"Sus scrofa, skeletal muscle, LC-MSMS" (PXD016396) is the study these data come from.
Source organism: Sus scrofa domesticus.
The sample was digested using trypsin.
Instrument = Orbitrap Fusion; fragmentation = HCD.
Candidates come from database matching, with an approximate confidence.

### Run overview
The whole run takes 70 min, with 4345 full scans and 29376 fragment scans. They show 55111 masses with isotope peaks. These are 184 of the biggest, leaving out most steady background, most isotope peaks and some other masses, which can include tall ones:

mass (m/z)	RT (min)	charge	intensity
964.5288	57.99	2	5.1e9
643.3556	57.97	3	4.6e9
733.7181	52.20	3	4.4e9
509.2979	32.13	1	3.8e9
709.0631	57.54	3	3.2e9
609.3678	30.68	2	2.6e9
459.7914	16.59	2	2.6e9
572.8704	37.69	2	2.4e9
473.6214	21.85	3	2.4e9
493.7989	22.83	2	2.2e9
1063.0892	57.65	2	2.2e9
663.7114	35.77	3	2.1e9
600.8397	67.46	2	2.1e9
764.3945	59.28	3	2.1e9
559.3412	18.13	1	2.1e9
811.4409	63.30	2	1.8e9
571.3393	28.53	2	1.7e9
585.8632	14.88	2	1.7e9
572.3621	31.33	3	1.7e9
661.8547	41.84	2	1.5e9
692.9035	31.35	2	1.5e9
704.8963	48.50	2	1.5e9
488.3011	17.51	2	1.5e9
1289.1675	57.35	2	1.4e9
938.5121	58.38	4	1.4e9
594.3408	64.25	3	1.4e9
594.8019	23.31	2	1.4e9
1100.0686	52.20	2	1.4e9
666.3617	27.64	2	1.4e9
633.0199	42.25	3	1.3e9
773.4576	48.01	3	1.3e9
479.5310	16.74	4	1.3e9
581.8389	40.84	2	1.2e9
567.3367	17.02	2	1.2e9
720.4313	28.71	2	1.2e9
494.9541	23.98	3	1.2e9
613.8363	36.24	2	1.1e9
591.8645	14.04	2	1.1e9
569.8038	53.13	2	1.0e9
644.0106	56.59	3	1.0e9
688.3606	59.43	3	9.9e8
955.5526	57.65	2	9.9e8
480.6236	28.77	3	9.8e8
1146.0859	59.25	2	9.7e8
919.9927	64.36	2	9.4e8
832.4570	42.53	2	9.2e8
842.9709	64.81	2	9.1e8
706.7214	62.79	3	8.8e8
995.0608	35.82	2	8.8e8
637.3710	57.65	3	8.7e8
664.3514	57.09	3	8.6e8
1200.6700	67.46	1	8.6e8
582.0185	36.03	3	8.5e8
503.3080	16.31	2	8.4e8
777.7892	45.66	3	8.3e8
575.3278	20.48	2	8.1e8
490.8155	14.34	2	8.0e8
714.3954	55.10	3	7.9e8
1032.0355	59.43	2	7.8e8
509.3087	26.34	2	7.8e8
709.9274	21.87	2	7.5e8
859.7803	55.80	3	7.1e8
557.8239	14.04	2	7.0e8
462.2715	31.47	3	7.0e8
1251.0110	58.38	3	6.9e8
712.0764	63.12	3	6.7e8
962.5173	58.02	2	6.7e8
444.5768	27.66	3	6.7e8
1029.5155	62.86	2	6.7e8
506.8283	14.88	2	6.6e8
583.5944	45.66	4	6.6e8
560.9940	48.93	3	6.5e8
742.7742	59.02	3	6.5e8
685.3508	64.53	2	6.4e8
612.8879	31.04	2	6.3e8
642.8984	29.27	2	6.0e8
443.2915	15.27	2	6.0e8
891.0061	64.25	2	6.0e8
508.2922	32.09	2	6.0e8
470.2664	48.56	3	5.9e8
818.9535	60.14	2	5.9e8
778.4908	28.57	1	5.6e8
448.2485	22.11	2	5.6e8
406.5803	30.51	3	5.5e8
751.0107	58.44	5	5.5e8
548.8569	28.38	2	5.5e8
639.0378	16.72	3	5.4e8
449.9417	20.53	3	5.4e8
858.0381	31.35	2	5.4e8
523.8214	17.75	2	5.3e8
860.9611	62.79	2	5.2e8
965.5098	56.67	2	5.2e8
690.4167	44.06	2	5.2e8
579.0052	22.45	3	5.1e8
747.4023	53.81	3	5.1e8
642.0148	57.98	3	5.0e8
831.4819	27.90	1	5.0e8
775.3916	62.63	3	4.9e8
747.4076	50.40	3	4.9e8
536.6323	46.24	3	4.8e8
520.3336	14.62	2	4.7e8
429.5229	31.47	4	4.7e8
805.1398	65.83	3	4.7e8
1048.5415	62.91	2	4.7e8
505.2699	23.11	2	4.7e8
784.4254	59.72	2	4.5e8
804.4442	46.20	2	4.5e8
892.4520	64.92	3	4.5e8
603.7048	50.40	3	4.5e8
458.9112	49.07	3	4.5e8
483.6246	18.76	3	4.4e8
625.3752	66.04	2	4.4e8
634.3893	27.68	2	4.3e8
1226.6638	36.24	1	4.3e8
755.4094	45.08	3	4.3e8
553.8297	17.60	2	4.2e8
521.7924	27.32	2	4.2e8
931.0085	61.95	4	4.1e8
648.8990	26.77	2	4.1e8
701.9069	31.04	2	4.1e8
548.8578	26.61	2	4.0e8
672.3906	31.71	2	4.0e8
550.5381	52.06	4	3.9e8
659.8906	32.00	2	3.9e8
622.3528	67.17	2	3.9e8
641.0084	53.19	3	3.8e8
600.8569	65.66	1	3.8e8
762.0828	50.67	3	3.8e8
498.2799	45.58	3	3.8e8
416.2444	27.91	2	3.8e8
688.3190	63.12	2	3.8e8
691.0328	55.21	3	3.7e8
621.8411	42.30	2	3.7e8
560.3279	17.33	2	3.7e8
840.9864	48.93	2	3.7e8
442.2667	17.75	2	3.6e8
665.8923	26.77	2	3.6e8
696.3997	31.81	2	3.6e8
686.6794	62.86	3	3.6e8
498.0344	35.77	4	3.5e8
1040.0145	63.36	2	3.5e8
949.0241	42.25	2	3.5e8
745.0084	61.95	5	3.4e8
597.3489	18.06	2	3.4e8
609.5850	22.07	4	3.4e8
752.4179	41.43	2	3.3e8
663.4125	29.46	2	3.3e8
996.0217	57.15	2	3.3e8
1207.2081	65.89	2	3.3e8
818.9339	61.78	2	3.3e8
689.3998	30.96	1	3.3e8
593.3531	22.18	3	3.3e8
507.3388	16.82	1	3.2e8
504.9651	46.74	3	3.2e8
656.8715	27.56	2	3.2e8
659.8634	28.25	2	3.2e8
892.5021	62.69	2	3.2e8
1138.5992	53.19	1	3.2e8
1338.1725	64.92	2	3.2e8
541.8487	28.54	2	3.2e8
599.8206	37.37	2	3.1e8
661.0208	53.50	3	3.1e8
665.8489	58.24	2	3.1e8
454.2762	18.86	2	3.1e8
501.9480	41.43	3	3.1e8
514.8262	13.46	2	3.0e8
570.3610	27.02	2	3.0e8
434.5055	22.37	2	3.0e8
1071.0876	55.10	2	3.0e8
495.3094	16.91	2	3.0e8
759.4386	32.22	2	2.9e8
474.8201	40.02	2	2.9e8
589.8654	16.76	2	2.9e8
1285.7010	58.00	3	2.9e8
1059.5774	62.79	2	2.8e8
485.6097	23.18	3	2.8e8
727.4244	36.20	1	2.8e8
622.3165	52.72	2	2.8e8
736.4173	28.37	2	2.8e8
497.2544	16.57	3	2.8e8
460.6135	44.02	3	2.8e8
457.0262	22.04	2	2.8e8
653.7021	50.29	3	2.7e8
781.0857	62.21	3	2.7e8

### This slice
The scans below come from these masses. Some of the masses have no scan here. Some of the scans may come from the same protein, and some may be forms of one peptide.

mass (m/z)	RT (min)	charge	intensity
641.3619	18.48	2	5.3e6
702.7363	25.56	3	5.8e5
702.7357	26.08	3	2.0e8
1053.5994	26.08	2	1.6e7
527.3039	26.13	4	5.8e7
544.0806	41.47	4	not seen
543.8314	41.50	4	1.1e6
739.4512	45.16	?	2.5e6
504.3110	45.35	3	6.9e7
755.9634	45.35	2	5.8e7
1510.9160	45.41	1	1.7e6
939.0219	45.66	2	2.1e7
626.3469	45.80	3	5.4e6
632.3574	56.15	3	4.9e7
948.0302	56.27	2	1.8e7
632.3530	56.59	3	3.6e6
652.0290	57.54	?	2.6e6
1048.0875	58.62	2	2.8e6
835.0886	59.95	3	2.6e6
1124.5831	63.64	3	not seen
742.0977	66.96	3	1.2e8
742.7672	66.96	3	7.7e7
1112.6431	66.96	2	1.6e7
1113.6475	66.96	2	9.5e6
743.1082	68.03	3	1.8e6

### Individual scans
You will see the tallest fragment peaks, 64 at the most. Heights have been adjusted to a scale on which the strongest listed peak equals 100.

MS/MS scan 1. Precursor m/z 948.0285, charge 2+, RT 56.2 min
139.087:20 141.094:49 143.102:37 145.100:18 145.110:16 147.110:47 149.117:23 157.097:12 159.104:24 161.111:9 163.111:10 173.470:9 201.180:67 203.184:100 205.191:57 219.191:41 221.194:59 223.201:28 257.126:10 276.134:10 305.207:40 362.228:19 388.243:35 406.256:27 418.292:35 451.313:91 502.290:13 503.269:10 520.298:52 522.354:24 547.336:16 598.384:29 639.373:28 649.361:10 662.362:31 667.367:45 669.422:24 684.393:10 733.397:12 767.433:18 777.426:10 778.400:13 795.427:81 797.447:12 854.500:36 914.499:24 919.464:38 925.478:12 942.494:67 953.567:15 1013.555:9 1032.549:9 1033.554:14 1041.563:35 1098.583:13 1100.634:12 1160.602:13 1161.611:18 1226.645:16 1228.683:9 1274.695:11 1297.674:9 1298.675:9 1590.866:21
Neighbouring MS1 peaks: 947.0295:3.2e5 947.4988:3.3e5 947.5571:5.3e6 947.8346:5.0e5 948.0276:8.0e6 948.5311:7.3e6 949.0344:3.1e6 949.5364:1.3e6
Call: [+304.2054]-TNFQFVGQAFK[+304.2054], confident
From: Titin (A0A480SN35)
Fragment matches: 406.256 is b1 | 451.313 is y1 | 502.290 is b2-H2O | 503.269 is b2-NH3 | 520.298 is b2 | 598.384 is y2 | 639.373 is a3 | 649.361 is b3-H2O | 667.367 is b3 | 669.422 is y3 | 767.433 is a4 | 778.400 is b4-NH3 | 795.427 is b4 | 854.500 is y5 | 914.499 is a5 | 942.494 is b5 | 953.567 is y6 | 1041.563 is b6 | 1098.583 is b7 | 1100.634 is y7 | 1226.645 is b8 | 1228.683 is y8 | 1297.674 is b9 | 1298.675 is b9 isotope
Another precursor seems to contribute: [+304.2054]-LEDAGEIQLVAK[+304.2054]/2 at m/z 947.55, with 522.354 is y2 | 547.336 is b2 | 662.362 is b3 | 733.397 is b4 | 919.464 is b6 | 1032.549 is b7 | 1160.602 is b8

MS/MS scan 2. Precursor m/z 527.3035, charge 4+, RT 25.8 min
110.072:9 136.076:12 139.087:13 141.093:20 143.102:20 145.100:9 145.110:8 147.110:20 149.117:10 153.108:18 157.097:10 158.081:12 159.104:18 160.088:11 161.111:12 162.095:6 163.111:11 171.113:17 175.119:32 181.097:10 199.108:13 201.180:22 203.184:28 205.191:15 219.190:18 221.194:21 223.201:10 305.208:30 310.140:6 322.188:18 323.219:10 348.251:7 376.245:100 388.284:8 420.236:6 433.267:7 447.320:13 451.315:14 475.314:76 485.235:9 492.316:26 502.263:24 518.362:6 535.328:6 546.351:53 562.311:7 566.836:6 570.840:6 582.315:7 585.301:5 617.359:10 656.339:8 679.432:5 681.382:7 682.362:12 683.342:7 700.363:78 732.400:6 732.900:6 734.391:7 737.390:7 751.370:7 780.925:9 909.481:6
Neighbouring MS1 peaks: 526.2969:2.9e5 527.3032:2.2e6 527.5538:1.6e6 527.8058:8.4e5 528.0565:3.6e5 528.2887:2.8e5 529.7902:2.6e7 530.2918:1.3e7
Call: [+304.2054]-AVAPTETK[+304.2054]PTPTER, confident
From: Titin (A0A480SN35)
Fragment matches: 171.113 is internal-VA | 175.119 is y1 | 181.097 is internal-PT-H2O | 199.108 is internal-PT | 348.251 is a1 | 376.245 is b1 | 447.320 is a2 | 475.314 is b2 | 485.235 is y4-NH3 | 502.263 is y4 | 518.362 is a3 | 546.351 is b3 | 566.836 is y7++ | 585.301 is y5-H2O | 617.359 is y8++ | 682.362 is y6-H2O | 683.342 is y6-NH3 | 700.363 is y6 | 732.400 is y10++ | 732.900 is y10++ isotope | 780.925 is y11++

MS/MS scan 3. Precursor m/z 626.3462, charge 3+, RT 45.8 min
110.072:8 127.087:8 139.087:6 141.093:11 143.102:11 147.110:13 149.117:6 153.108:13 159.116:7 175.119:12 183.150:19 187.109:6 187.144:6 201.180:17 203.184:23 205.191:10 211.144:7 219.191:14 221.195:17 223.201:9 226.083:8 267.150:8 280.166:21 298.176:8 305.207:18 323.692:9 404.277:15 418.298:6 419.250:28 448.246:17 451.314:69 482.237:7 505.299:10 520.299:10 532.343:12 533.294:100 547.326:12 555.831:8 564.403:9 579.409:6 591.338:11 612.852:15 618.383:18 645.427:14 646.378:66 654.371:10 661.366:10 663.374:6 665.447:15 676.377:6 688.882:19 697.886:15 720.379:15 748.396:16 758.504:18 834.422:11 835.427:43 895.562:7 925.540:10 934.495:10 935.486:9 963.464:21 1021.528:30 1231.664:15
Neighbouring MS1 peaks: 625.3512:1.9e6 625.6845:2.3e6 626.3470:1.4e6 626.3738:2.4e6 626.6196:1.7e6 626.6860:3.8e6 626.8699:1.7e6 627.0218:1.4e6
Call: [+304.2054]-NNLPISVSSNVSVSR, confident
From: Titin (A0A480SN35)
Fragment matches: 175.119 is y1 | 280.166 is internal-PIS-H2O | 298.176 is internal-PIS | 419.250 is b1 | 448.246 is y4 | 505.299 is a2 | 533.294 is b2 | 547.326 is y5 | 618.383 is a3 | 646.378 is b3 | 661.366 is y6 | 748.396 is y7 | 835.427 is y8 | 925.540 is b6-H2O | 934.495 is y9 | 1021.528 is y10 | 1231.664 is y12
Another precursor seems to contribute: [+304.2054]-TNAENEFVTIK[+304.2054]/3 at m/z 625.35, with 564.403 is y2 | 591.338 is b3 | 665.447 is y3 | 720.379 is b4 | 834.422 is b5 | 963.464 is b6

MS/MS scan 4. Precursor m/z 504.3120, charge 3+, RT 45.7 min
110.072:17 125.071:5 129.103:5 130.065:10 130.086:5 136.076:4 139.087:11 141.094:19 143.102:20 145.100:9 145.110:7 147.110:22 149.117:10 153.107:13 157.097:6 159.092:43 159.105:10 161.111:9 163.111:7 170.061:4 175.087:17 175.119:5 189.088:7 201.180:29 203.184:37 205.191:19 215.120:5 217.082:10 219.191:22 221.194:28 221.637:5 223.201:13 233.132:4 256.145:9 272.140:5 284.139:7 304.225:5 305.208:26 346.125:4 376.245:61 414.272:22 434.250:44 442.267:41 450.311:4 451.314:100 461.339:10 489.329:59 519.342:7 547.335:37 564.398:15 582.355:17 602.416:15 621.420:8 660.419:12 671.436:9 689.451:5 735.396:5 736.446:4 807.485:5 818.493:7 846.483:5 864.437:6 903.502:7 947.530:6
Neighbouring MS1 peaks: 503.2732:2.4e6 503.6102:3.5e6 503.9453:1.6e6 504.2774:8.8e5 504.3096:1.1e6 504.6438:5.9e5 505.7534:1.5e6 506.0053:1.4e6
Call: [+304.2054]-ALISEEIK[+304.2054], confident
From: Titin (A0A480SN35)
Fragment matches: 346.125 is internal-SEE | 376.245 is b1 | 451.314 is y1 | 461.339 is a2 | 489.329 is b2 | 564.398 is y2 | 602.416 is b3 | 671.436 is b4-H2O | 689.451 is b4 | 818.493 is b5 | 947.530 is b6

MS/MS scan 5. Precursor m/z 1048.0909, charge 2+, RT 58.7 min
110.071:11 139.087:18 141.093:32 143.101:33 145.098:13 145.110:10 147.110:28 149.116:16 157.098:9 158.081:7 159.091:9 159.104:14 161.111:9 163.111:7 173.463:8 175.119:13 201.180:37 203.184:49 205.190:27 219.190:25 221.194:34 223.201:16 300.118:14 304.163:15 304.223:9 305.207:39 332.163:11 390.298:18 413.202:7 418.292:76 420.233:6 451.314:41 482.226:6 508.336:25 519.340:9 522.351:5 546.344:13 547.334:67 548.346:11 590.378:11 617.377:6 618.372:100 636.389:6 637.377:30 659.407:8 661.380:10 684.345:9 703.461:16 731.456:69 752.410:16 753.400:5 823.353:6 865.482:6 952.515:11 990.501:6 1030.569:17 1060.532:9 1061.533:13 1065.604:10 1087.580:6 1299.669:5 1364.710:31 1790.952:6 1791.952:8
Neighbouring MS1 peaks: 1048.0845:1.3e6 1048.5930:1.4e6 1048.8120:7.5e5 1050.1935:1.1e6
Call: [+304.2054]-IEALPSDISIDEGK[+304.2054], confident
From: Titin (A0A480SN35)
Fragment matches: 300.118 is internal-PSD | 390.298 is a1 | 413.202 is internal-LPSD | 418.292 is b1 | 451.314 is y1 | 508.336 is y2 | 519.340 is a2 | 547.334 is b2 | 590.378 is a3 | 618.372 is b3 | 637.377 is y3 | 703.461 is a4 | 731.456 is b4 | 752.410 is y4 | 865.482 is y5 | 952.515 is y6 | 1030.569 is b7 | 1065.604 is y7 | 1364.710 is y10

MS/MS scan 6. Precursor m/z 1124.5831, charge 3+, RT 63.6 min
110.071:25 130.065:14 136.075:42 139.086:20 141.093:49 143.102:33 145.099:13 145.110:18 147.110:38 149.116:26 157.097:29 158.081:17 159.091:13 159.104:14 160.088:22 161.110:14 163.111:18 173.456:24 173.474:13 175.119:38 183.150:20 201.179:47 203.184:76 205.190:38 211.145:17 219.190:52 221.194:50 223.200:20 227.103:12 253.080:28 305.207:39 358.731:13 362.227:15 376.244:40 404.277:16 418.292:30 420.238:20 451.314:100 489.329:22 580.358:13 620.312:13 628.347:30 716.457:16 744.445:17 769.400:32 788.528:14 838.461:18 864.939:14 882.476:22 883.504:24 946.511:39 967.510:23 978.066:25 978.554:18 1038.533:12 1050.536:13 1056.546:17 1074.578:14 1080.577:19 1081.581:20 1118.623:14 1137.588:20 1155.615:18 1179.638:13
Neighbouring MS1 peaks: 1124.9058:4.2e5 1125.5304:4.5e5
Call: [+304.2054]-STFEISSVQASDEGTYSVVIENSEGK[+304.2054], probable
From: Titin (A0A480SN35)
Fragment matches: 136.075 is imm(Y) | 451.314 is y1 | 769.400 is b4 | 838.461 is y5 | 882.476 is b5 | 967.510 is y6 | 1038.533 is b7-H2O | 1056.546 is b7 | 1080.577 is y7 | 1081.581 is y7 isotope | 1137.588 is b8-H2O | 1155.615 is b8 | 1179.638 is y8

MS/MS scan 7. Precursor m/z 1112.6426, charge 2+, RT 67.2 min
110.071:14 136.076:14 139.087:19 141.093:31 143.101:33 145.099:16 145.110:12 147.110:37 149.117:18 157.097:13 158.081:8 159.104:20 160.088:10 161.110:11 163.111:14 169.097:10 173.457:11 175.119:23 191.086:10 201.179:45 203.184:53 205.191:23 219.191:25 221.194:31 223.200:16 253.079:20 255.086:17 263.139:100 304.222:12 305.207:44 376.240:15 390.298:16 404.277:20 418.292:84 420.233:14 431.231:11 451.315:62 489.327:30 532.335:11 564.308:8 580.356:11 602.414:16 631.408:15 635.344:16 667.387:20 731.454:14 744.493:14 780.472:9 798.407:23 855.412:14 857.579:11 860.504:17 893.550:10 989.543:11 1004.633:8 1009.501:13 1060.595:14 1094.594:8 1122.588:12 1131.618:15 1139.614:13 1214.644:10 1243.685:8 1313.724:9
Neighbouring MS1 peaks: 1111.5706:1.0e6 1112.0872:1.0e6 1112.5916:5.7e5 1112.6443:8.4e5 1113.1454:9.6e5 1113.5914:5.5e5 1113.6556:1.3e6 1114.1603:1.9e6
Call: [+304.2054]-LALEEEAATVLISEK[+304.2054], confident
From: Titin (A0A480SN35)
Fragment matches: 390.298 is a1 | 418.292 is b1 | 451.315 is y1 | 489.327 is b2 | 580.356 is y2 | 602.414 is b3 | 667.387 is y3 | 731.454 is b4 | 780.472 is y4 | 860.504 is b5 | 893.550 is y5 | 989.543 is b6 | 1131.618 is b8 | 1214.644 is b9-H2O | 1313.724 is b10-H2O

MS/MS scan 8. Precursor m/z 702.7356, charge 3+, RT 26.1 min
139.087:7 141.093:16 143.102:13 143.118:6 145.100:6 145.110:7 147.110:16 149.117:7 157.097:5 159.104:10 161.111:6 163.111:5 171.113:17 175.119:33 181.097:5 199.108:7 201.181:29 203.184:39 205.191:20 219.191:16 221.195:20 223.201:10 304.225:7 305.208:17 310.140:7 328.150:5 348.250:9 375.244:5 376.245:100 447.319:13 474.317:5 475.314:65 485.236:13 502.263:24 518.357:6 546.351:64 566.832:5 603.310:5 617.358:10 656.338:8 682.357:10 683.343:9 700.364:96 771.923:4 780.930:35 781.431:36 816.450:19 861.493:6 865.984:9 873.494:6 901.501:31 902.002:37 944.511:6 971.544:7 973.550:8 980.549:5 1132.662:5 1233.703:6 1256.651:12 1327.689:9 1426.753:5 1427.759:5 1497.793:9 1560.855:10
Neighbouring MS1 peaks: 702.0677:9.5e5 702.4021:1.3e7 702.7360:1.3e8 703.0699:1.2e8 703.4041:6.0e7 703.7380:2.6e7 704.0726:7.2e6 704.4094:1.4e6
Same neutral mass as scan 2, at another charge and at about the same time. Shared peaks include that scan's b2, b3, y1, y4, y6, y7++, y8++ and y11++.
Call: [+304.2054]-AVAPTETK[+304.2054]PTPTER, confident
From: Titin (A0A480SN35)
Fragment matches: 143.118 is internal-VA-CO | 171.113 is internal-VA | 175.119 is y1 | 181.097 is internal-PT-H2O | 199.108 is internal-PT | 310.140 is internal-PTE-H2O | 328.150 is internal-PTE | 348.250 is a1 | 376.245 is b1 | 447.319 is a2 | 475.314 is b2 | 485.236 is y4-NH3 | 502.263 is y4 | 518.357 is a3 | 546.351 is b3 | 566.832 is y7++ | 603.310 is y5 | 617.358 is y8++ | 682.357 is y6-H2O | 683.343 is y6-NH3 | 700.364 is y6 | 771.923 is y11-H2O++ | 780.930 is y11++ | 781.431 is y11++ isotope | 816.450 is y12++ | 861.493 is internal-PTETK[+304.2054] | 865.984 is y13++ | 873.494 is b6 | 1132.662 is y7 | 1233.703 is y8 | 1560.855 is y11

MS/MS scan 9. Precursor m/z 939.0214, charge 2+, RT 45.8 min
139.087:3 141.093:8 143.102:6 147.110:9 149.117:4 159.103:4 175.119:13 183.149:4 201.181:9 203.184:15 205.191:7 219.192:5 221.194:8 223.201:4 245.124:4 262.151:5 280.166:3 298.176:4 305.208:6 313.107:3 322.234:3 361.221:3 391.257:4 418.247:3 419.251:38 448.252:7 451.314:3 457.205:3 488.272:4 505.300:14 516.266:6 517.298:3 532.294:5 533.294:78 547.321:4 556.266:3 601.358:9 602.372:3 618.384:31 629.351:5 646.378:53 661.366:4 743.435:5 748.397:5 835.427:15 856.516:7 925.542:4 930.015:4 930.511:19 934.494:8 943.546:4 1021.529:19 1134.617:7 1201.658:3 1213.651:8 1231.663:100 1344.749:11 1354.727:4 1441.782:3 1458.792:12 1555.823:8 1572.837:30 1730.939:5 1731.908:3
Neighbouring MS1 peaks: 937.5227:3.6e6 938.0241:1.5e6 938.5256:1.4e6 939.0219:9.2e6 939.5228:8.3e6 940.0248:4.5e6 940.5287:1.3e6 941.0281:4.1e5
The same neutral mass as scan 3, in a different charge state and at about the same time. Recurring here: scan 3's y4, y5, y6, y7, y8, y9, y10 and y12.
Call: [+304.2054]-NNLPISVSSNVSVSR, confident
From: Titin (A0A480SN35)
Fragment matches: 175.119 is y1 | 245.124 is y2-NH3 | 262.151 is y2 | 280.166 is internal-PIS-H2O | 298.176 is internal-PIS | 361.221 is y3 | 391.257 is a1 | 419.251 is b1 | 448.252 is y4 | 505.300 is a2 | 516.266 is b2-NH3 | 533.294 is b2 | 547.321 is y5 | 618.384 is a3 | 629.351 is b3-NH3 | 646.378 is b3 | 661.366 is y6 | 743.435 is b4 | 748.397 is y7 | 835.427 is y8 | 856.516 is b5 | 925.542 is b6-H2O | 930.015 is precursor-H2O++ | 930.511 is precursor-NH3++ | 934.494 is y9 | 943.546 is b6 | 1021.529 is y10 | 1134.617 is y11 | 1213.651 is y12-H2O | 1231.663 is y12 | 1344.749 is y13 | 1441.782 is y14-NH3 | 1458.792 is y14

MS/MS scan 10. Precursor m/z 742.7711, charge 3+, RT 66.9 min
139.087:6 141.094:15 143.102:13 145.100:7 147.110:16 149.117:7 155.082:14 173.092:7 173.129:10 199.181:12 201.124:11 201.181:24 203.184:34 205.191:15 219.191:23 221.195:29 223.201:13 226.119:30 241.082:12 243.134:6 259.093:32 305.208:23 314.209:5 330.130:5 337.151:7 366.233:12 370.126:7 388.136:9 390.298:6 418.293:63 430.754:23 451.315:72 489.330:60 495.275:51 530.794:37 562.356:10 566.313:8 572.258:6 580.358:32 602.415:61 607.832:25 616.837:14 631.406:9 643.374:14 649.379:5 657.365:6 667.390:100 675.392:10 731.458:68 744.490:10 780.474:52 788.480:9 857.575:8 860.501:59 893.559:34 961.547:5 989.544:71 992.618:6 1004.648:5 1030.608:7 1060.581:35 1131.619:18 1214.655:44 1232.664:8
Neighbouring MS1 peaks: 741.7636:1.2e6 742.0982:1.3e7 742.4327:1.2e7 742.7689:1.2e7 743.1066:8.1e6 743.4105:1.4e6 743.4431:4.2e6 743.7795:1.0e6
Call: [+304.2054]-LALEEEAATVLISEK[+304.2054] at M+2, confident
From: Titin (A0A480SN35)
Fragment matches: 155.082 is internal-AT-H2O | 173.092 is internal-AT | 173.129 is internal-TV-CO | 201.124 is internal-TV | 241.082 is internal-EE-H2O | 243.134 is internal-LE | 259.093 is internal-EE | 314.209 is internal-TVL | 330.130 is internal-EEA | 370.126 is internal-EEE-H2O | 388.136 is internal-EEE | 390.298 is a1 | 418.293 is b1 | 451.315 is y1 | 489.330 is b2 | 580.358 is y2 | 602.415 is b3 | 649.379 is y3-H2O | 667.390 is y3 | 731.458 is b4 | 780.474 is y4 | 860.501 is b5 | 893.559 is y5 | 961.547 is a6 | 989.544 is b6 | 992.618 is y6 | 1060.581 is b7 | 1131.619 is b8 | 1214.655 is b9-H2O | 1232.664 is b9

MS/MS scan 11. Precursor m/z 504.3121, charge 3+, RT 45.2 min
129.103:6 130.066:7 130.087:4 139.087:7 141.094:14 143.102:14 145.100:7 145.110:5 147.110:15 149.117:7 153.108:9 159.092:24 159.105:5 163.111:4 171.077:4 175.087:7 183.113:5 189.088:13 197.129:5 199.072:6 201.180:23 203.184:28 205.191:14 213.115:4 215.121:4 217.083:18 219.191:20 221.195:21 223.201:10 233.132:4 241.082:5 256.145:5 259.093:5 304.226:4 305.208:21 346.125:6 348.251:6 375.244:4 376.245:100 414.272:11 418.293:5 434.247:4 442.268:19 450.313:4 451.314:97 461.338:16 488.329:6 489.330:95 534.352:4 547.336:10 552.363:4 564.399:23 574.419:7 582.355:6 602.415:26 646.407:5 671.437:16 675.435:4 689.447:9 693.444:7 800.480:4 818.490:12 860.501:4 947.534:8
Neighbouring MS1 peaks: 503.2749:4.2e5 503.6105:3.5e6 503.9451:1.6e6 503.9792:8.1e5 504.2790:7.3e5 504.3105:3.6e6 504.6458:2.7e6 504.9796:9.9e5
The same precursor as scan 4. Recurring here: that scan's b1, b2, b3, b4, b5, b6, y1 and y2.
Call: [+304.2054]-ALISEEIK[+304.2054], confident
From: Titin (A0A480SN35)
Fragment matches: 189.088 is internal-SE-CO | 199.072 is internal-SE-H2O | 217.083 is internal-SE | 241.082 is internal-EE-H2O | 259.093 is internal-EE | 346.125 is internal-SEE | 348.251 is a1 | 376.245 is b1 | 451.314 is y1 | 461.338 is a2 | 489.330 is b2 | 564.399 is y2 | 574.419 is a3 | 602.415 is b3 | 671.437 is b4-H2O | 675.435 is y3-H2O | 689.447 is b4 | 693.444 is y3 | 800.480 is b5-H2O | 818.490 is b5 | 947.534 is b6

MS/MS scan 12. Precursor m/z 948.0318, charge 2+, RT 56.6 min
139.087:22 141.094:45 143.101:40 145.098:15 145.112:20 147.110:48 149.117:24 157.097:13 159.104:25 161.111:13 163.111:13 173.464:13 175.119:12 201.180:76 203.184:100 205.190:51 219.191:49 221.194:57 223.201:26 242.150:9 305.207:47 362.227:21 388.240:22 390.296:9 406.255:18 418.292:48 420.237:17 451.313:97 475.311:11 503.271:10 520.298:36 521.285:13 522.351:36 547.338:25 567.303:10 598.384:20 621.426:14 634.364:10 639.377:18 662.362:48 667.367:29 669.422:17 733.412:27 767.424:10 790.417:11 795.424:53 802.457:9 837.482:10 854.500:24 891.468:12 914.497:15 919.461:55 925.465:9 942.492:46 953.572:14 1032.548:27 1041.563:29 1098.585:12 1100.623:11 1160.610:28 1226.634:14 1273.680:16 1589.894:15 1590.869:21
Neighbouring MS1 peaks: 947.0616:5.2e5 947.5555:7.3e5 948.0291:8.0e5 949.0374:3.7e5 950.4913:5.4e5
Same precursor as scan 1 and at about the same time. The peaks in common include that scan's b7, b8, y1, y2, y3, y5, y6 and y7.
Call: [+304.2054]-TNFQFVGQAFK[+304.2054], confident
From: Titin (A0A480SN35)
Fragment matches: 406.255 is b1 | 451.313 is y1 | 503.271 is b2-NH3 | 520.298 is b2 | 598.384 is y2 | 639.377 is a3 | 667.367 is b3 | 669.422 is y3 | 795.424 is b4 | 837.482 is y5-NH3 | 854.500 is y5 | 914.497 is a5 | 925.465 is b5-NH3 | 942.492 is b5 | 953.572 is y6 | 1041.563 is b6 | 1098.585 is b7 | 1100.623 is y7 | 1226.634 is b8
Another precursor seems to contribute: [+304.2054]-LEDAGEIQLVAK[+304.2054]/2 at m/z 947.55, with 522.351 is y2 | 547.338 is b2 | 662.362 is b3 | 790.417 is b5 | 919.461 is b6 | 1032.548 is b7 | 1160.610 is b8 | 1273.680 is b9

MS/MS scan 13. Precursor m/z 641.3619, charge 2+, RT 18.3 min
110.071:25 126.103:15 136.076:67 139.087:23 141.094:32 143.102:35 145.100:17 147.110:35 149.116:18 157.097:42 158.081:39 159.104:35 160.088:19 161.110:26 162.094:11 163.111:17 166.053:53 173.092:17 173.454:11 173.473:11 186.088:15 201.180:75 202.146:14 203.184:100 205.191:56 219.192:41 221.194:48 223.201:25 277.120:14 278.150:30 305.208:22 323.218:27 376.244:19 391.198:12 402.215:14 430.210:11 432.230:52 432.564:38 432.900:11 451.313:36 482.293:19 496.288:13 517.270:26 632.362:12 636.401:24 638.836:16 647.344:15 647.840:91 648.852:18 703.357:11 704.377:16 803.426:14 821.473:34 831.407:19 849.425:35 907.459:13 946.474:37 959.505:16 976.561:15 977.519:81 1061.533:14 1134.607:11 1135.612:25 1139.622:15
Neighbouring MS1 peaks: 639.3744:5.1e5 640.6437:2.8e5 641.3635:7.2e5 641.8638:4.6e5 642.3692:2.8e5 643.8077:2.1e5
Call: [+42.0106]-VYRGQGQK[+304.2054], possible
From: Uncharacterized protein (A0A8D1SEQ6), if the peptide is right
Fragment matches: 136.076 is imm(Y) | 451.313 is y1 | 632.362 is precursor-H2O++ | 636.401 is y3 | 703.357 is b6 | 821.473 is y5 | 831.407 is b7

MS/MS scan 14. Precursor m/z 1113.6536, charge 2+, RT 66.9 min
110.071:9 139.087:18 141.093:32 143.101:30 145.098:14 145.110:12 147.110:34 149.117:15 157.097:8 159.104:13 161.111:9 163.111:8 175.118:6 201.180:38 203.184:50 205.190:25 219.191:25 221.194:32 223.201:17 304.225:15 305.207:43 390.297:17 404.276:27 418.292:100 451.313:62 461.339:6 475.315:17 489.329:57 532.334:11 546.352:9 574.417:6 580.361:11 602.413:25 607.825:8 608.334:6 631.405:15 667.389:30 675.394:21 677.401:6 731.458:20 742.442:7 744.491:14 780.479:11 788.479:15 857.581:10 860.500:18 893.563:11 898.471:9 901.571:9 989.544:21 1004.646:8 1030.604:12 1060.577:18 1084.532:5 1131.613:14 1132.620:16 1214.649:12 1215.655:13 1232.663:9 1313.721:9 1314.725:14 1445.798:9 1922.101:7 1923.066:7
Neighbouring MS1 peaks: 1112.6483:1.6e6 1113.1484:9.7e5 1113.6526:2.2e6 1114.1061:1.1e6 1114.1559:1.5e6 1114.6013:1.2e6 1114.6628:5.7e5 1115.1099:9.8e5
Call: [+304.2054]-LALEEEAATVLISEK[+304.2054] at M+2, confident
From: Titin (A0A480SN35)
Fragment matches: 390.297 is a1 | 418.292 is b1 | 451.313 is y1 | 461.339 is a2 | 489.329 is b2 | 574.417 is a3 | 580.361 is y2 | 602.413 is b3 | 667.389 is y3 | 731.458 is b4 | 780.479 is y4 | 860.500 is b5 | 893.563 is y5 | 989.544 is b6 | 1060.577 is b7 | 1131.613 is b8 | 1132.620 is b8 isotope | 1214.649 is b9-H2O | 1215.655 is b9-H2O isotope | 1232.663 is b9 | 1313.721 is b10-H2O | 1314.725 is b10-H2O isotope

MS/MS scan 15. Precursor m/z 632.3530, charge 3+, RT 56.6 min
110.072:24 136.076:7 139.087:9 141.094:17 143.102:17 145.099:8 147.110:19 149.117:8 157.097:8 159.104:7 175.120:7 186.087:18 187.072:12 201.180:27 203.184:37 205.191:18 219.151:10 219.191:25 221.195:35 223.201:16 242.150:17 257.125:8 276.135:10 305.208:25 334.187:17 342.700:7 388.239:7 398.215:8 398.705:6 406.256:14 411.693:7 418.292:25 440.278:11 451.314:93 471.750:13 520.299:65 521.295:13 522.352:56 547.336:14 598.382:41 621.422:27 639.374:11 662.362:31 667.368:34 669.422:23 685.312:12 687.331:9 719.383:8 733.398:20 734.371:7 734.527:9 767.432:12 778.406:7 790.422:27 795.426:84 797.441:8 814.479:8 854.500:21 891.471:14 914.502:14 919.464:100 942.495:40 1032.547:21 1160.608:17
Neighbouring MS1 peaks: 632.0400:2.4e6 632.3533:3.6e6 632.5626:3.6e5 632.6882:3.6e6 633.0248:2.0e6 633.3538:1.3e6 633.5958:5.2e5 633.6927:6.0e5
The same neutral mass as scan 1, in a different charge state and at about the same time. Shared peaks include scan 1's b2, b3, b4, b5, y1, y2, y3 and y5.
Call: [+304.2054]-TNFQFVGQAFK[+304.2054], confident
From: Titin (A0A480SN35)
Fragment matches: 257.125 is internal-GQA | 406.256 is b1 | 451.314 is y1 | 520.299 is b2 | 598.382 is y2 | 639.374 is a3 | 667.368 is b3 | 669.422 is y3 | 767.432 is a4 | 778.406 is b4-NH3 | 795.426 is b4 | 854.500 is y5 | 914.502 is a5 | 942.495 is b5
Another precursor seems to contribute: [+304.2054]-LEDAGEIQLVAK[+304.2054]/3 at m/z 632.04, with 522.352 is y2 | 547.336 is b2 | 621.422 is y3 | 662.362 is b3 | 733.398 is b4 | 790.422 is b5 | 919.464 is b6 | 1032.547 is b7 | 1160.608 is b8

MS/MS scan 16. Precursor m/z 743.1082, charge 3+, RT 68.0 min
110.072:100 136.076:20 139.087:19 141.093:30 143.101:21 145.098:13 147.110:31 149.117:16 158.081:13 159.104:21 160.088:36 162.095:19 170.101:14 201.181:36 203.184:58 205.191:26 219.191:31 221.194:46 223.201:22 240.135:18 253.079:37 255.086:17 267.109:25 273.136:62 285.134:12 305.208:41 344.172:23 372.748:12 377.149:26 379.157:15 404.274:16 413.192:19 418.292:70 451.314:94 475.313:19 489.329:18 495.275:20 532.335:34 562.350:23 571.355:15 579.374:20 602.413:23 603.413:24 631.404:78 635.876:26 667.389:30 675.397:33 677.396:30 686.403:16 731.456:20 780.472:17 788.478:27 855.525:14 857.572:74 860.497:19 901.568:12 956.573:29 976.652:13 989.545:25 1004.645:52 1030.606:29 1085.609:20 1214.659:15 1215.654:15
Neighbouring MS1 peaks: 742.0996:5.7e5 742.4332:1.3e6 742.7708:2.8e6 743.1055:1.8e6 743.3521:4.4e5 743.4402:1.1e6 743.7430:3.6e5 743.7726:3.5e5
Call: [+304.2054]-LALEEEAATVLISEK[+304.2054] at M+3, probable
From: Titin (A0A480SN35)
Fragment matches: 305.208 is tag ion | 418.292 is b1 | 451.314 is y1 | 489.329 is b2 | 562.350 is y2-H2O | 602.413 is b3 | 603.413 is b3 isotope | 667.389 is y3 | 731.456 is b4 | 780.472 is y4 | 860.497 is b5 | 989.545 is b6 | 1214.659 is b9-H2O | 1215.654 is b9-H2O isotope

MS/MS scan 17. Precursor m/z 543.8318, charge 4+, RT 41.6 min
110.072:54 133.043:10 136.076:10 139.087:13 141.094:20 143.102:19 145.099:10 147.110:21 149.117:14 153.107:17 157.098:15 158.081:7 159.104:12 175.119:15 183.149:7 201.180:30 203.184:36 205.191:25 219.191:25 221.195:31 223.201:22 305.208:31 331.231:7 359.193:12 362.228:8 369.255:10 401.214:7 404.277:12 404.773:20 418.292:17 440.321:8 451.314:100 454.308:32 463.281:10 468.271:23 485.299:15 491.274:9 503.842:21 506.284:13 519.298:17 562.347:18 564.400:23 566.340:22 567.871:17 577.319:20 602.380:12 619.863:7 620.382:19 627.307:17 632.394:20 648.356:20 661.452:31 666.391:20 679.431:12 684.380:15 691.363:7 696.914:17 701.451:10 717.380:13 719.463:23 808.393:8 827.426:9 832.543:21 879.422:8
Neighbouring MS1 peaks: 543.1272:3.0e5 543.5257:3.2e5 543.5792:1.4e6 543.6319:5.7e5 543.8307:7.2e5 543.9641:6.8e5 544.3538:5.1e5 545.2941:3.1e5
Call: [+304.2054]-K[+304.2054]AVVQEEISQK[+304.2054] at M+1, confident
From: Titin (A0A480SN35)
Fragment matches: 305.208 is tag ion | 369.255 is b1++ | 404.773 is b2++ | 451.314 is y1 | 454.308 is b3++ | 503.842 is b4++ | 519.298 is y6++ | 562.347 is y2-NH3 | 567.871 is b5++ | 632.394 is b6++ | 666.391 is y3 | 696.914 is b7++

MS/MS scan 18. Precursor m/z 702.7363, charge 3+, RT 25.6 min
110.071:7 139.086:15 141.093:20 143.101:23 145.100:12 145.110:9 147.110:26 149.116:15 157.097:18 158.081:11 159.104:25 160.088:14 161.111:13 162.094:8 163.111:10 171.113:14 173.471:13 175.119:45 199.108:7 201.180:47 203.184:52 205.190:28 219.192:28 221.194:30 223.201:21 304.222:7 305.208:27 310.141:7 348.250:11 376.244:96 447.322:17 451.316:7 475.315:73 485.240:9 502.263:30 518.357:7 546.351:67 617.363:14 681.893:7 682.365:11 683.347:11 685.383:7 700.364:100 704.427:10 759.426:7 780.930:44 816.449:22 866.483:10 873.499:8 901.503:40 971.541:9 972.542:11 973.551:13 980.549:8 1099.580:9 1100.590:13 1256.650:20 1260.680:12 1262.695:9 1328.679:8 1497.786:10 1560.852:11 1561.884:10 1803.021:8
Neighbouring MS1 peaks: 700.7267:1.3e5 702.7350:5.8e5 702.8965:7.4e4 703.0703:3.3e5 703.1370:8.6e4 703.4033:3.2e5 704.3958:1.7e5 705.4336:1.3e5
Same precursor as scan 8. Recurring here: that scan's b6, y1, y4, y6, y8++, y11, y11++ and y12++.
Call: [+304.2054]-AVAPTETK[+304.2054]PTPTER, confident
From: Titin (A0A480SN35)
Fragment matches: 171.113 is internal-VA | 175.119 is y1 | 199.108 is internal-PT | 447.322 is a2 | 475.315 is b2 | 485.240 is y4-NH3 | 502.263 is y4 | 518.357 is a3 | 546.351 is b3 | 617.363 is y8++ | 700.364 is y6 | 780.930 is y11++ | 816.449 is y12++ | 873.499 is b6 | 1560.852 is y11

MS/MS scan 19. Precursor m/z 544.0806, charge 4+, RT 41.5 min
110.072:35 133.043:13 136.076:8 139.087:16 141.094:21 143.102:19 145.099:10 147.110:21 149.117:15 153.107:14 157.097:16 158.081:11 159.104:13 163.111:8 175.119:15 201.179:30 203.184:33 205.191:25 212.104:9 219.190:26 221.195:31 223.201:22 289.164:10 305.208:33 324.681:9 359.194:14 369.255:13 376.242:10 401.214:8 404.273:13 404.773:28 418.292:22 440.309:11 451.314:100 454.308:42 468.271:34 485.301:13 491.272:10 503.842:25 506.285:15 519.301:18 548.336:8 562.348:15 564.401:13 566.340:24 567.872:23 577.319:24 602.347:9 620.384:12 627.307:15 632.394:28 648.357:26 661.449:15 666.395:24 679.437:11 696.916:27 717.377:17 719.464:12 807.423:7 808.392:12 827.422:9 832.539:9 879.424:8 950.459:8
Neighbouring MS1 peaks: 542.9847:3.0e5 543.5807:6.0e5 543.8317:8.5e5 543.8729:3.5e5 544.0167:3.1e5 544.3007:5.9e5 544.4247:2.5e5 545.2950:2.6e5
Call: [+304.2054]-K[+304.2054]AVVQEEISQK[+304.2054] at M+2, confident
From: Titin (A0A480SN35)
Fragment matches: 305.208 is tag ion | 369.255 is b1++ | 404.773 is b2++ | 451.314 is y1 | 454.308 is b3++ | 503.842 is b4++ | 562.348 is y2-NH3 | 567.872 is b5++ | 632.394 is b6++ | 666.395 is y3 | 696.916 is b7++

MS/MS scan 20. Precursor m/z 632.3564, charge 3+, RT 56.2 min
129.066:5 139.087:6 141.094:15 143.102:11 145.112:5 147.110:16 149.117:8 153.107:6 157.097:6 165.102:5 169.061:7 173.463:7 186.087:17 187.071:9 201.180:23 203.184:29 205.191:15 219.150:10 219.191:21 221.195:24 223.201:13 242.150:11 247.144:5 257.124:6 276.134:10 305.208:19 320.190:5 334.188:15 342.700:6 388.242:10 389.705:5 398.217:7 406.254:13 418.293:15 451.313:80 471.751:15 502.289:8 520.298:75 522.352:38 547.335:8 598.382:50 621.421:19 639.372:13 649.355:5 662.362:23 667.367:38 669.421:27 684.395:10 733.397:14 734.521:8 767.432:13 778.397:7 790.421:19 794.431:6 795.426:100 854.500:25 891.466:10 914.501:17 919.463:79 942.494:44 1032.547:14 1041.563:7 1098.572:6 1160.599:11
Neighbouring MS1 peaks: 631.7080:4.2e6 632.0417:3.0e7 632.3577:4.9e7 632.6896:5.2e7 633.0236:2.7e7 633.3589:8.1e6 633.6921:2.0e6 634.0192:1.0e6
The same neutral mass as scan 12, at another charge and at about the same time. Shared peaks include that scan's b4, b5, b6, b7, y1, y2, y3 and y5.
Call: [+304.2054]-TNFQFVGQAFK[+304.2054], confident
From: Titin (A0A480SN35)
Fragment matches: 157.097 is internal-VG | 186.087 is internal-GQ | 247.144 is internal-FV | 257.124 is internal-GQA | 276.134 is internal-FQ | 406.254 is b1 | 451.313 is y1 | 502.289 is b2-H2O | 520.298 is b2 | 598.382 is y2 | 639.372 is a3 | 649.355 is b3-H2O | 667.367 is b3 | 669.421 is y3 | 767.432 is a4 | 778.397 is b4-NH3 | 795.426 is b4 | 854.500 is y5 | 914.501 is a5 | 942.494 is b5 | 1041.563 is b6 | 1098.572 is b7
Another precursor seems to contribute: [+304.2054]-LEDAGEIQLVAK[+304.2054]/3 at m/z 632.04, with 522.352 is y2 | 547.335 is b2 | 621.421 is y3 | 662.362 is b3 | 733.397 is b4 | 790.421 is b5 | 919.463 is b6 | 1032.547 is b7 | 1160.599 is b8

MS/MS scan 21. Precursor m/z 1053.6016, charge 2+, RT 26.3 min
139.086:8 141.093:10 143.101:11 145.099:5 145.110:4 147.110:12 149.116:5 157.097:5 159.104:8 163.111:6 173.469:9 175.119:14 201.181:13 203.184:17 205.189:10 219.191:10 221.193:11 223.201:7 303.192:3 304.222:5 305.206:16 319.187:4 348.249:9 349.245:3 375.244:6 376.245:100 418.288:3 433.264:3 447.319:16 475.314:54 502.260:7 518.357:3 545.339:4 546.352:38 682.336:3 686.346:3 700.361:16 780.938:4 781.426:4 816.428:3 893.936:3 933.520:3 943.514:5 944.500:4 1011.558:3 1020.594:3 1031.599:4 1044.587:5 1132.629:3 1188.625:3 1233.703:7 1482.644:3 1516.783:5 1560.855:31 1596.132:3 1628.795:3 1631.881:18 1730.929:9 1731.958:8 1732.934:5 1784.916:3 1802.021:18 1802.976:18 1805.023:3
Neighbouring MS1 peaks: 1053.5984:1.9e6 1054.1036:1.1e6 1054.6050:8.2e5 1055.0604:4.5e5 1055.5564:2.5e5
Same neutral mass as scan 18, in a different charge state. The peaks in common include that scan's b2, b3, y1, y4, y6, y11 and y11++.
Call: [+304.2054]-AVAPTETK[+304.2054]PTPTER, confident
From: Titin (A0A480SN35)
Fragment matches: 175.119 is y1 | 348.249 is a1 | 376.245 is b1 | 447.319 is a2 | 475.314 is b2 | 502.260 is y4 | 518.357 is a3 | 546.352 is b3 | 682.336 is y6-H2O | 700.361 is y6 | 780.938 is y11++ | 816.428 is y12++ | 1044.587 is precursor-H2O++ | 1233.703 is y8 | 1560.855 is y11 | 1631.881 is y12 | 1730.929 is y13

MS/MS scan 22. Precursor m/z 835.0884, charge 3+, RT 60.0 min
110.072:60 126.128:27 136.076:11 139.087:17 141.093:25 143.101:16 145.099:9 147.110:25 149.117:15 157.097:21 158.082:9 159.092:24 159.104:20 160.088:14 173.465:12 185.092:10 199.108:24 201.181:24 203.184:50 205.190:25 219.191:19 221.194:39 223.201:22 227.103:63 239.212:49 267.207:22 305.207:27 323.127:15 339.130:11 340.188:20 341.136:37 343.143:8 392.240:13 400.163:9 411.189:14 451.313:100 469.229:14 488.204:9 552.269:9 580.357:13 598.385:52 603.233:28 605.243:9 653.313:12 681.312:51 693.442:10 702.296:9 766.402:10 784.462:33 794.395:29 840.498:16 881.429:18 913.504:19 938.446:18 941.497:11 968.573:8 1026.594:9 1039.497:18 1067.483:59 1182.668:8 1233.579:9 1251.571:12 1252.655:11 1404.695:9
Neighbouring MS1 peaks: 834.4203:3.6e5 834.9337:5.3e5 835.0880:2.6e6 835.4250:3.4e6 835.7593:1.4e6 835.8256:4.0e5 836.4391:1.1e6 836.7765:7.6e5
Call: [+304.2054]-SC[+57.0215]EISGEPSPEIEWFK[+304.2054], confident
From: Titin (A0A480SN35)
Fragment matches: 159.092 is imm(W) | 392.240 is b1 | 451.313 is y1 | 552.269 is b2 | 598.385 is y2 | 653.313 is a3 | 681.312 is b3 | 766.402 is a4 | 784.462 is y3 | 794.395 is b4 | 881.429 is b5 | 913.504 is y4 | 938.446 is b6 | 1026.594 is y5 | 1039.497 is a7 | 1067.483 is b7 | 1233.579 is b9-H2O | 1251.571 is b9 | 1252.655 is y7

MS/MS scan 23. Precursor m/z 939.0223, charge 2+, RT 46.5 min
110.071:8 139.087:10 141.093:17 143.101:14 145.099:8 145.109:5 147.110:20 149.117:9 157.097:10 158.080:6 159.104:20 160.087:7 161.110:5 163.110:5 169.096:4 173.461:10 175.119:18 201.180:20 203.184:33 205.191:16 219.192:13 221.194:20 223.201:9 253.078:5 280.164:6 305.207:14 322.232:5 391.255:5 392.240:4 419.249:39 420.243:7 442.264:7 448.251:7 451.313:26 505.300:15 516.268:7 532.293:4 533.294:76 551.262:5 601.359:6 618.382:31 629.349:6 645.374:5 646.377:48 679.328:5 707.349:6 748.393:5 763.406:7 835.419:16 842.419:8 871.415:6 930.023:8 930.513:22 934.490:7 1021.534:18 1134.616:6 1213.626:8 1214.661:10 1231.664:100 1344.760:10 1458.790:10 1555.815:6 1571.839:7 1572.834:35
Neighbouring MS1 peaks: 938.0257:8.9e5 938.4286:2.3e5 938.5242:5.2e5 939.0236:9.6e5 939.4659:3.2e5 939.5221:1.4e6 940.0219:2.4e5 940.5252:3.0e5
Same precursor as scan 9. Shared peaks include that scan's y7, y8, y9, y10, y11, y12, y13 and y14.
Call: [+304.2054]-NNLPISVSSNVSVSR, confident
From: Titin (A0A480SN35)
Fragment matches: 175.119 is y1 | 391.255 is a1 | 419.249 is b1 | 448.251 is y4 | 505.300 is a2 | 516.268 is b2-NH3 | 533.294 is b2 | 618.382 is a3 | 629.349 is b3-NH3 | 646.377 is b3 | 748.393 is y7 | 835.419 is y8 | 930.023 is precursor-H2O++ | 930.513 is precursor-NH3++ | 934.490 is y9 | 1021.534 is y10 | 1134.616 is y11 | 1214.661 is y12-NH3 | 1231.664 is y12 | 1344.760 is y13 | 1458.790 is y14

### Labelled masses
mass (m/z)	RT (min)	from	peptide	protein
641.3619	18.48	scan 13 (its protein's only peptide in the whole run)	[+42.0106]-VYRGQGQK[+304.2054] (uncertain)	Uncharacterized protein (A0A8D1SEQ6), if the peptide is right (rests on one peptide)
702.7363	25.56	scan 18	[+304.2054]-AVAPTETK[+304.2054]PTPTER	Titin (A0A480SN35)
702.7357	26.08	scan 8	[+304.2054]-AVAPTETK[+304.2054]PTPTER	Titin (A0A480SN35)
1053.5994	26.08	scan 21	[+304.2054]-AVAPTETK[+304.2054]PTPTER	Titin (A0A480SN35)
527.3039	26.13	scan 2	[+304.2054]-AVAPTETK[+304.2054]PTPTER	Titin (A0A480SN35)
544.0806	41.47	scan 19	[+304.2054]-K[+304.2054]AVVQEEISQK[+304.2054] at M+2	Titin (A0A480SN35)
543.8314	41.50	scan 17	[+304.2054]-K[+304.2054]AVVQEEISQK[+304.2054] at M+1	Titin (A0A480SN35)
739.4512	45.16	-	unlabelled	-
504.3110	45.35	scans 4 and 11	[+304.2054]-ALISEEIK[+304.2054]	Titin (A0A480SN35)
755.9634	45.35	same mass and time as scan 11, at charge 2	[+304.2054]-ALISEEIK[+304.2054]	Titin (A0A480SN35)
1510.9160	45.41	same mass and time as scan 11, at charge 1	[+304.2054]-ALISEEIK[+304.2054]	Titin (A0A480SN35)
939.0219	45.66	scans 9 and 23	[+304.2054]-NNLPISVSSNVSVSR	Titin (A0A480SN35)
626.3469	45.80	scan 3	[+304.2054]-NNLPISVSSNVSVSR	Titin (A0A480SN35)
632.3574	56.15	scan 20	[+304.2054]-TNFQFVGQAFK[+304.2054]	Titin (A0A480SN35)
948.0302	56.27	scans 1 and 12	[+304.2054]-TNFQFVGQAFK[+304.2054]	Titin (A0A480SN35)
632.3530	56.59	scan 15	[+304.2054]-TNFQFVGQAFK[+304.2054]	Titin (A0A480SN35)
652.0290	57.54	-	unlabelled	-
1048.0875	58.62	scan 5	[+304.2054]-IEALPSDISIDEGK[+304.2054]	Titin (A0A480SN35)
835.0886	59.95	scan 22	[+304.2054]-SC[+57.0215]EISGEPSPEIEWFK[+304.2054]	Titin (A0A480SN35)
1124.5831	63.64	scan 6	[+304.2054]-STFEISSVQASDEGTYSVVIENSEGK[+304.2054]	Titin (A0A480SN35)
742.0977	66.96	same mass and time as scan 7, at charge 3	[+304.2054]-LALEEEAATVLISEK[+304.2054]	Titin (A0A480SN35)
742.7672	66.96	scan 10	[+304.2054]-LALEEEAATVLISEK[+304.2054] at M+2	Titin (A0A480SN35)
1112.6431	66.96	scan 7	[+304.2054]-LALEEEAATVLISEK[+304.2054]	Titin (A0A480SN35)
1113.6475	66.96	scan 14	[+304.2054]-LALEEEAATVLISEK[+304.2054] at M+2	Titin (A0A480SN35)
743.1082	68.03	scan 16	[+304.2054]-LALEEEAATVLISEK[+304.2054] at M+3	Titin (A0A480SN35)

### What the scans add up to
- Scans 1, 2, 3, 4, 5, 6, 7, 8, 9, 10, 11, 12, 14, 15, 16, 17, 18, 19, 20, 21, 22 and 23: 9 peptides of Titin (A0A480SN35). These scans cover residues 27391-27416, 27472-27485, 27579-27589, 27755-27773, 27783-27797, 27944-27974 and 28020-28033 of its 28113 residues.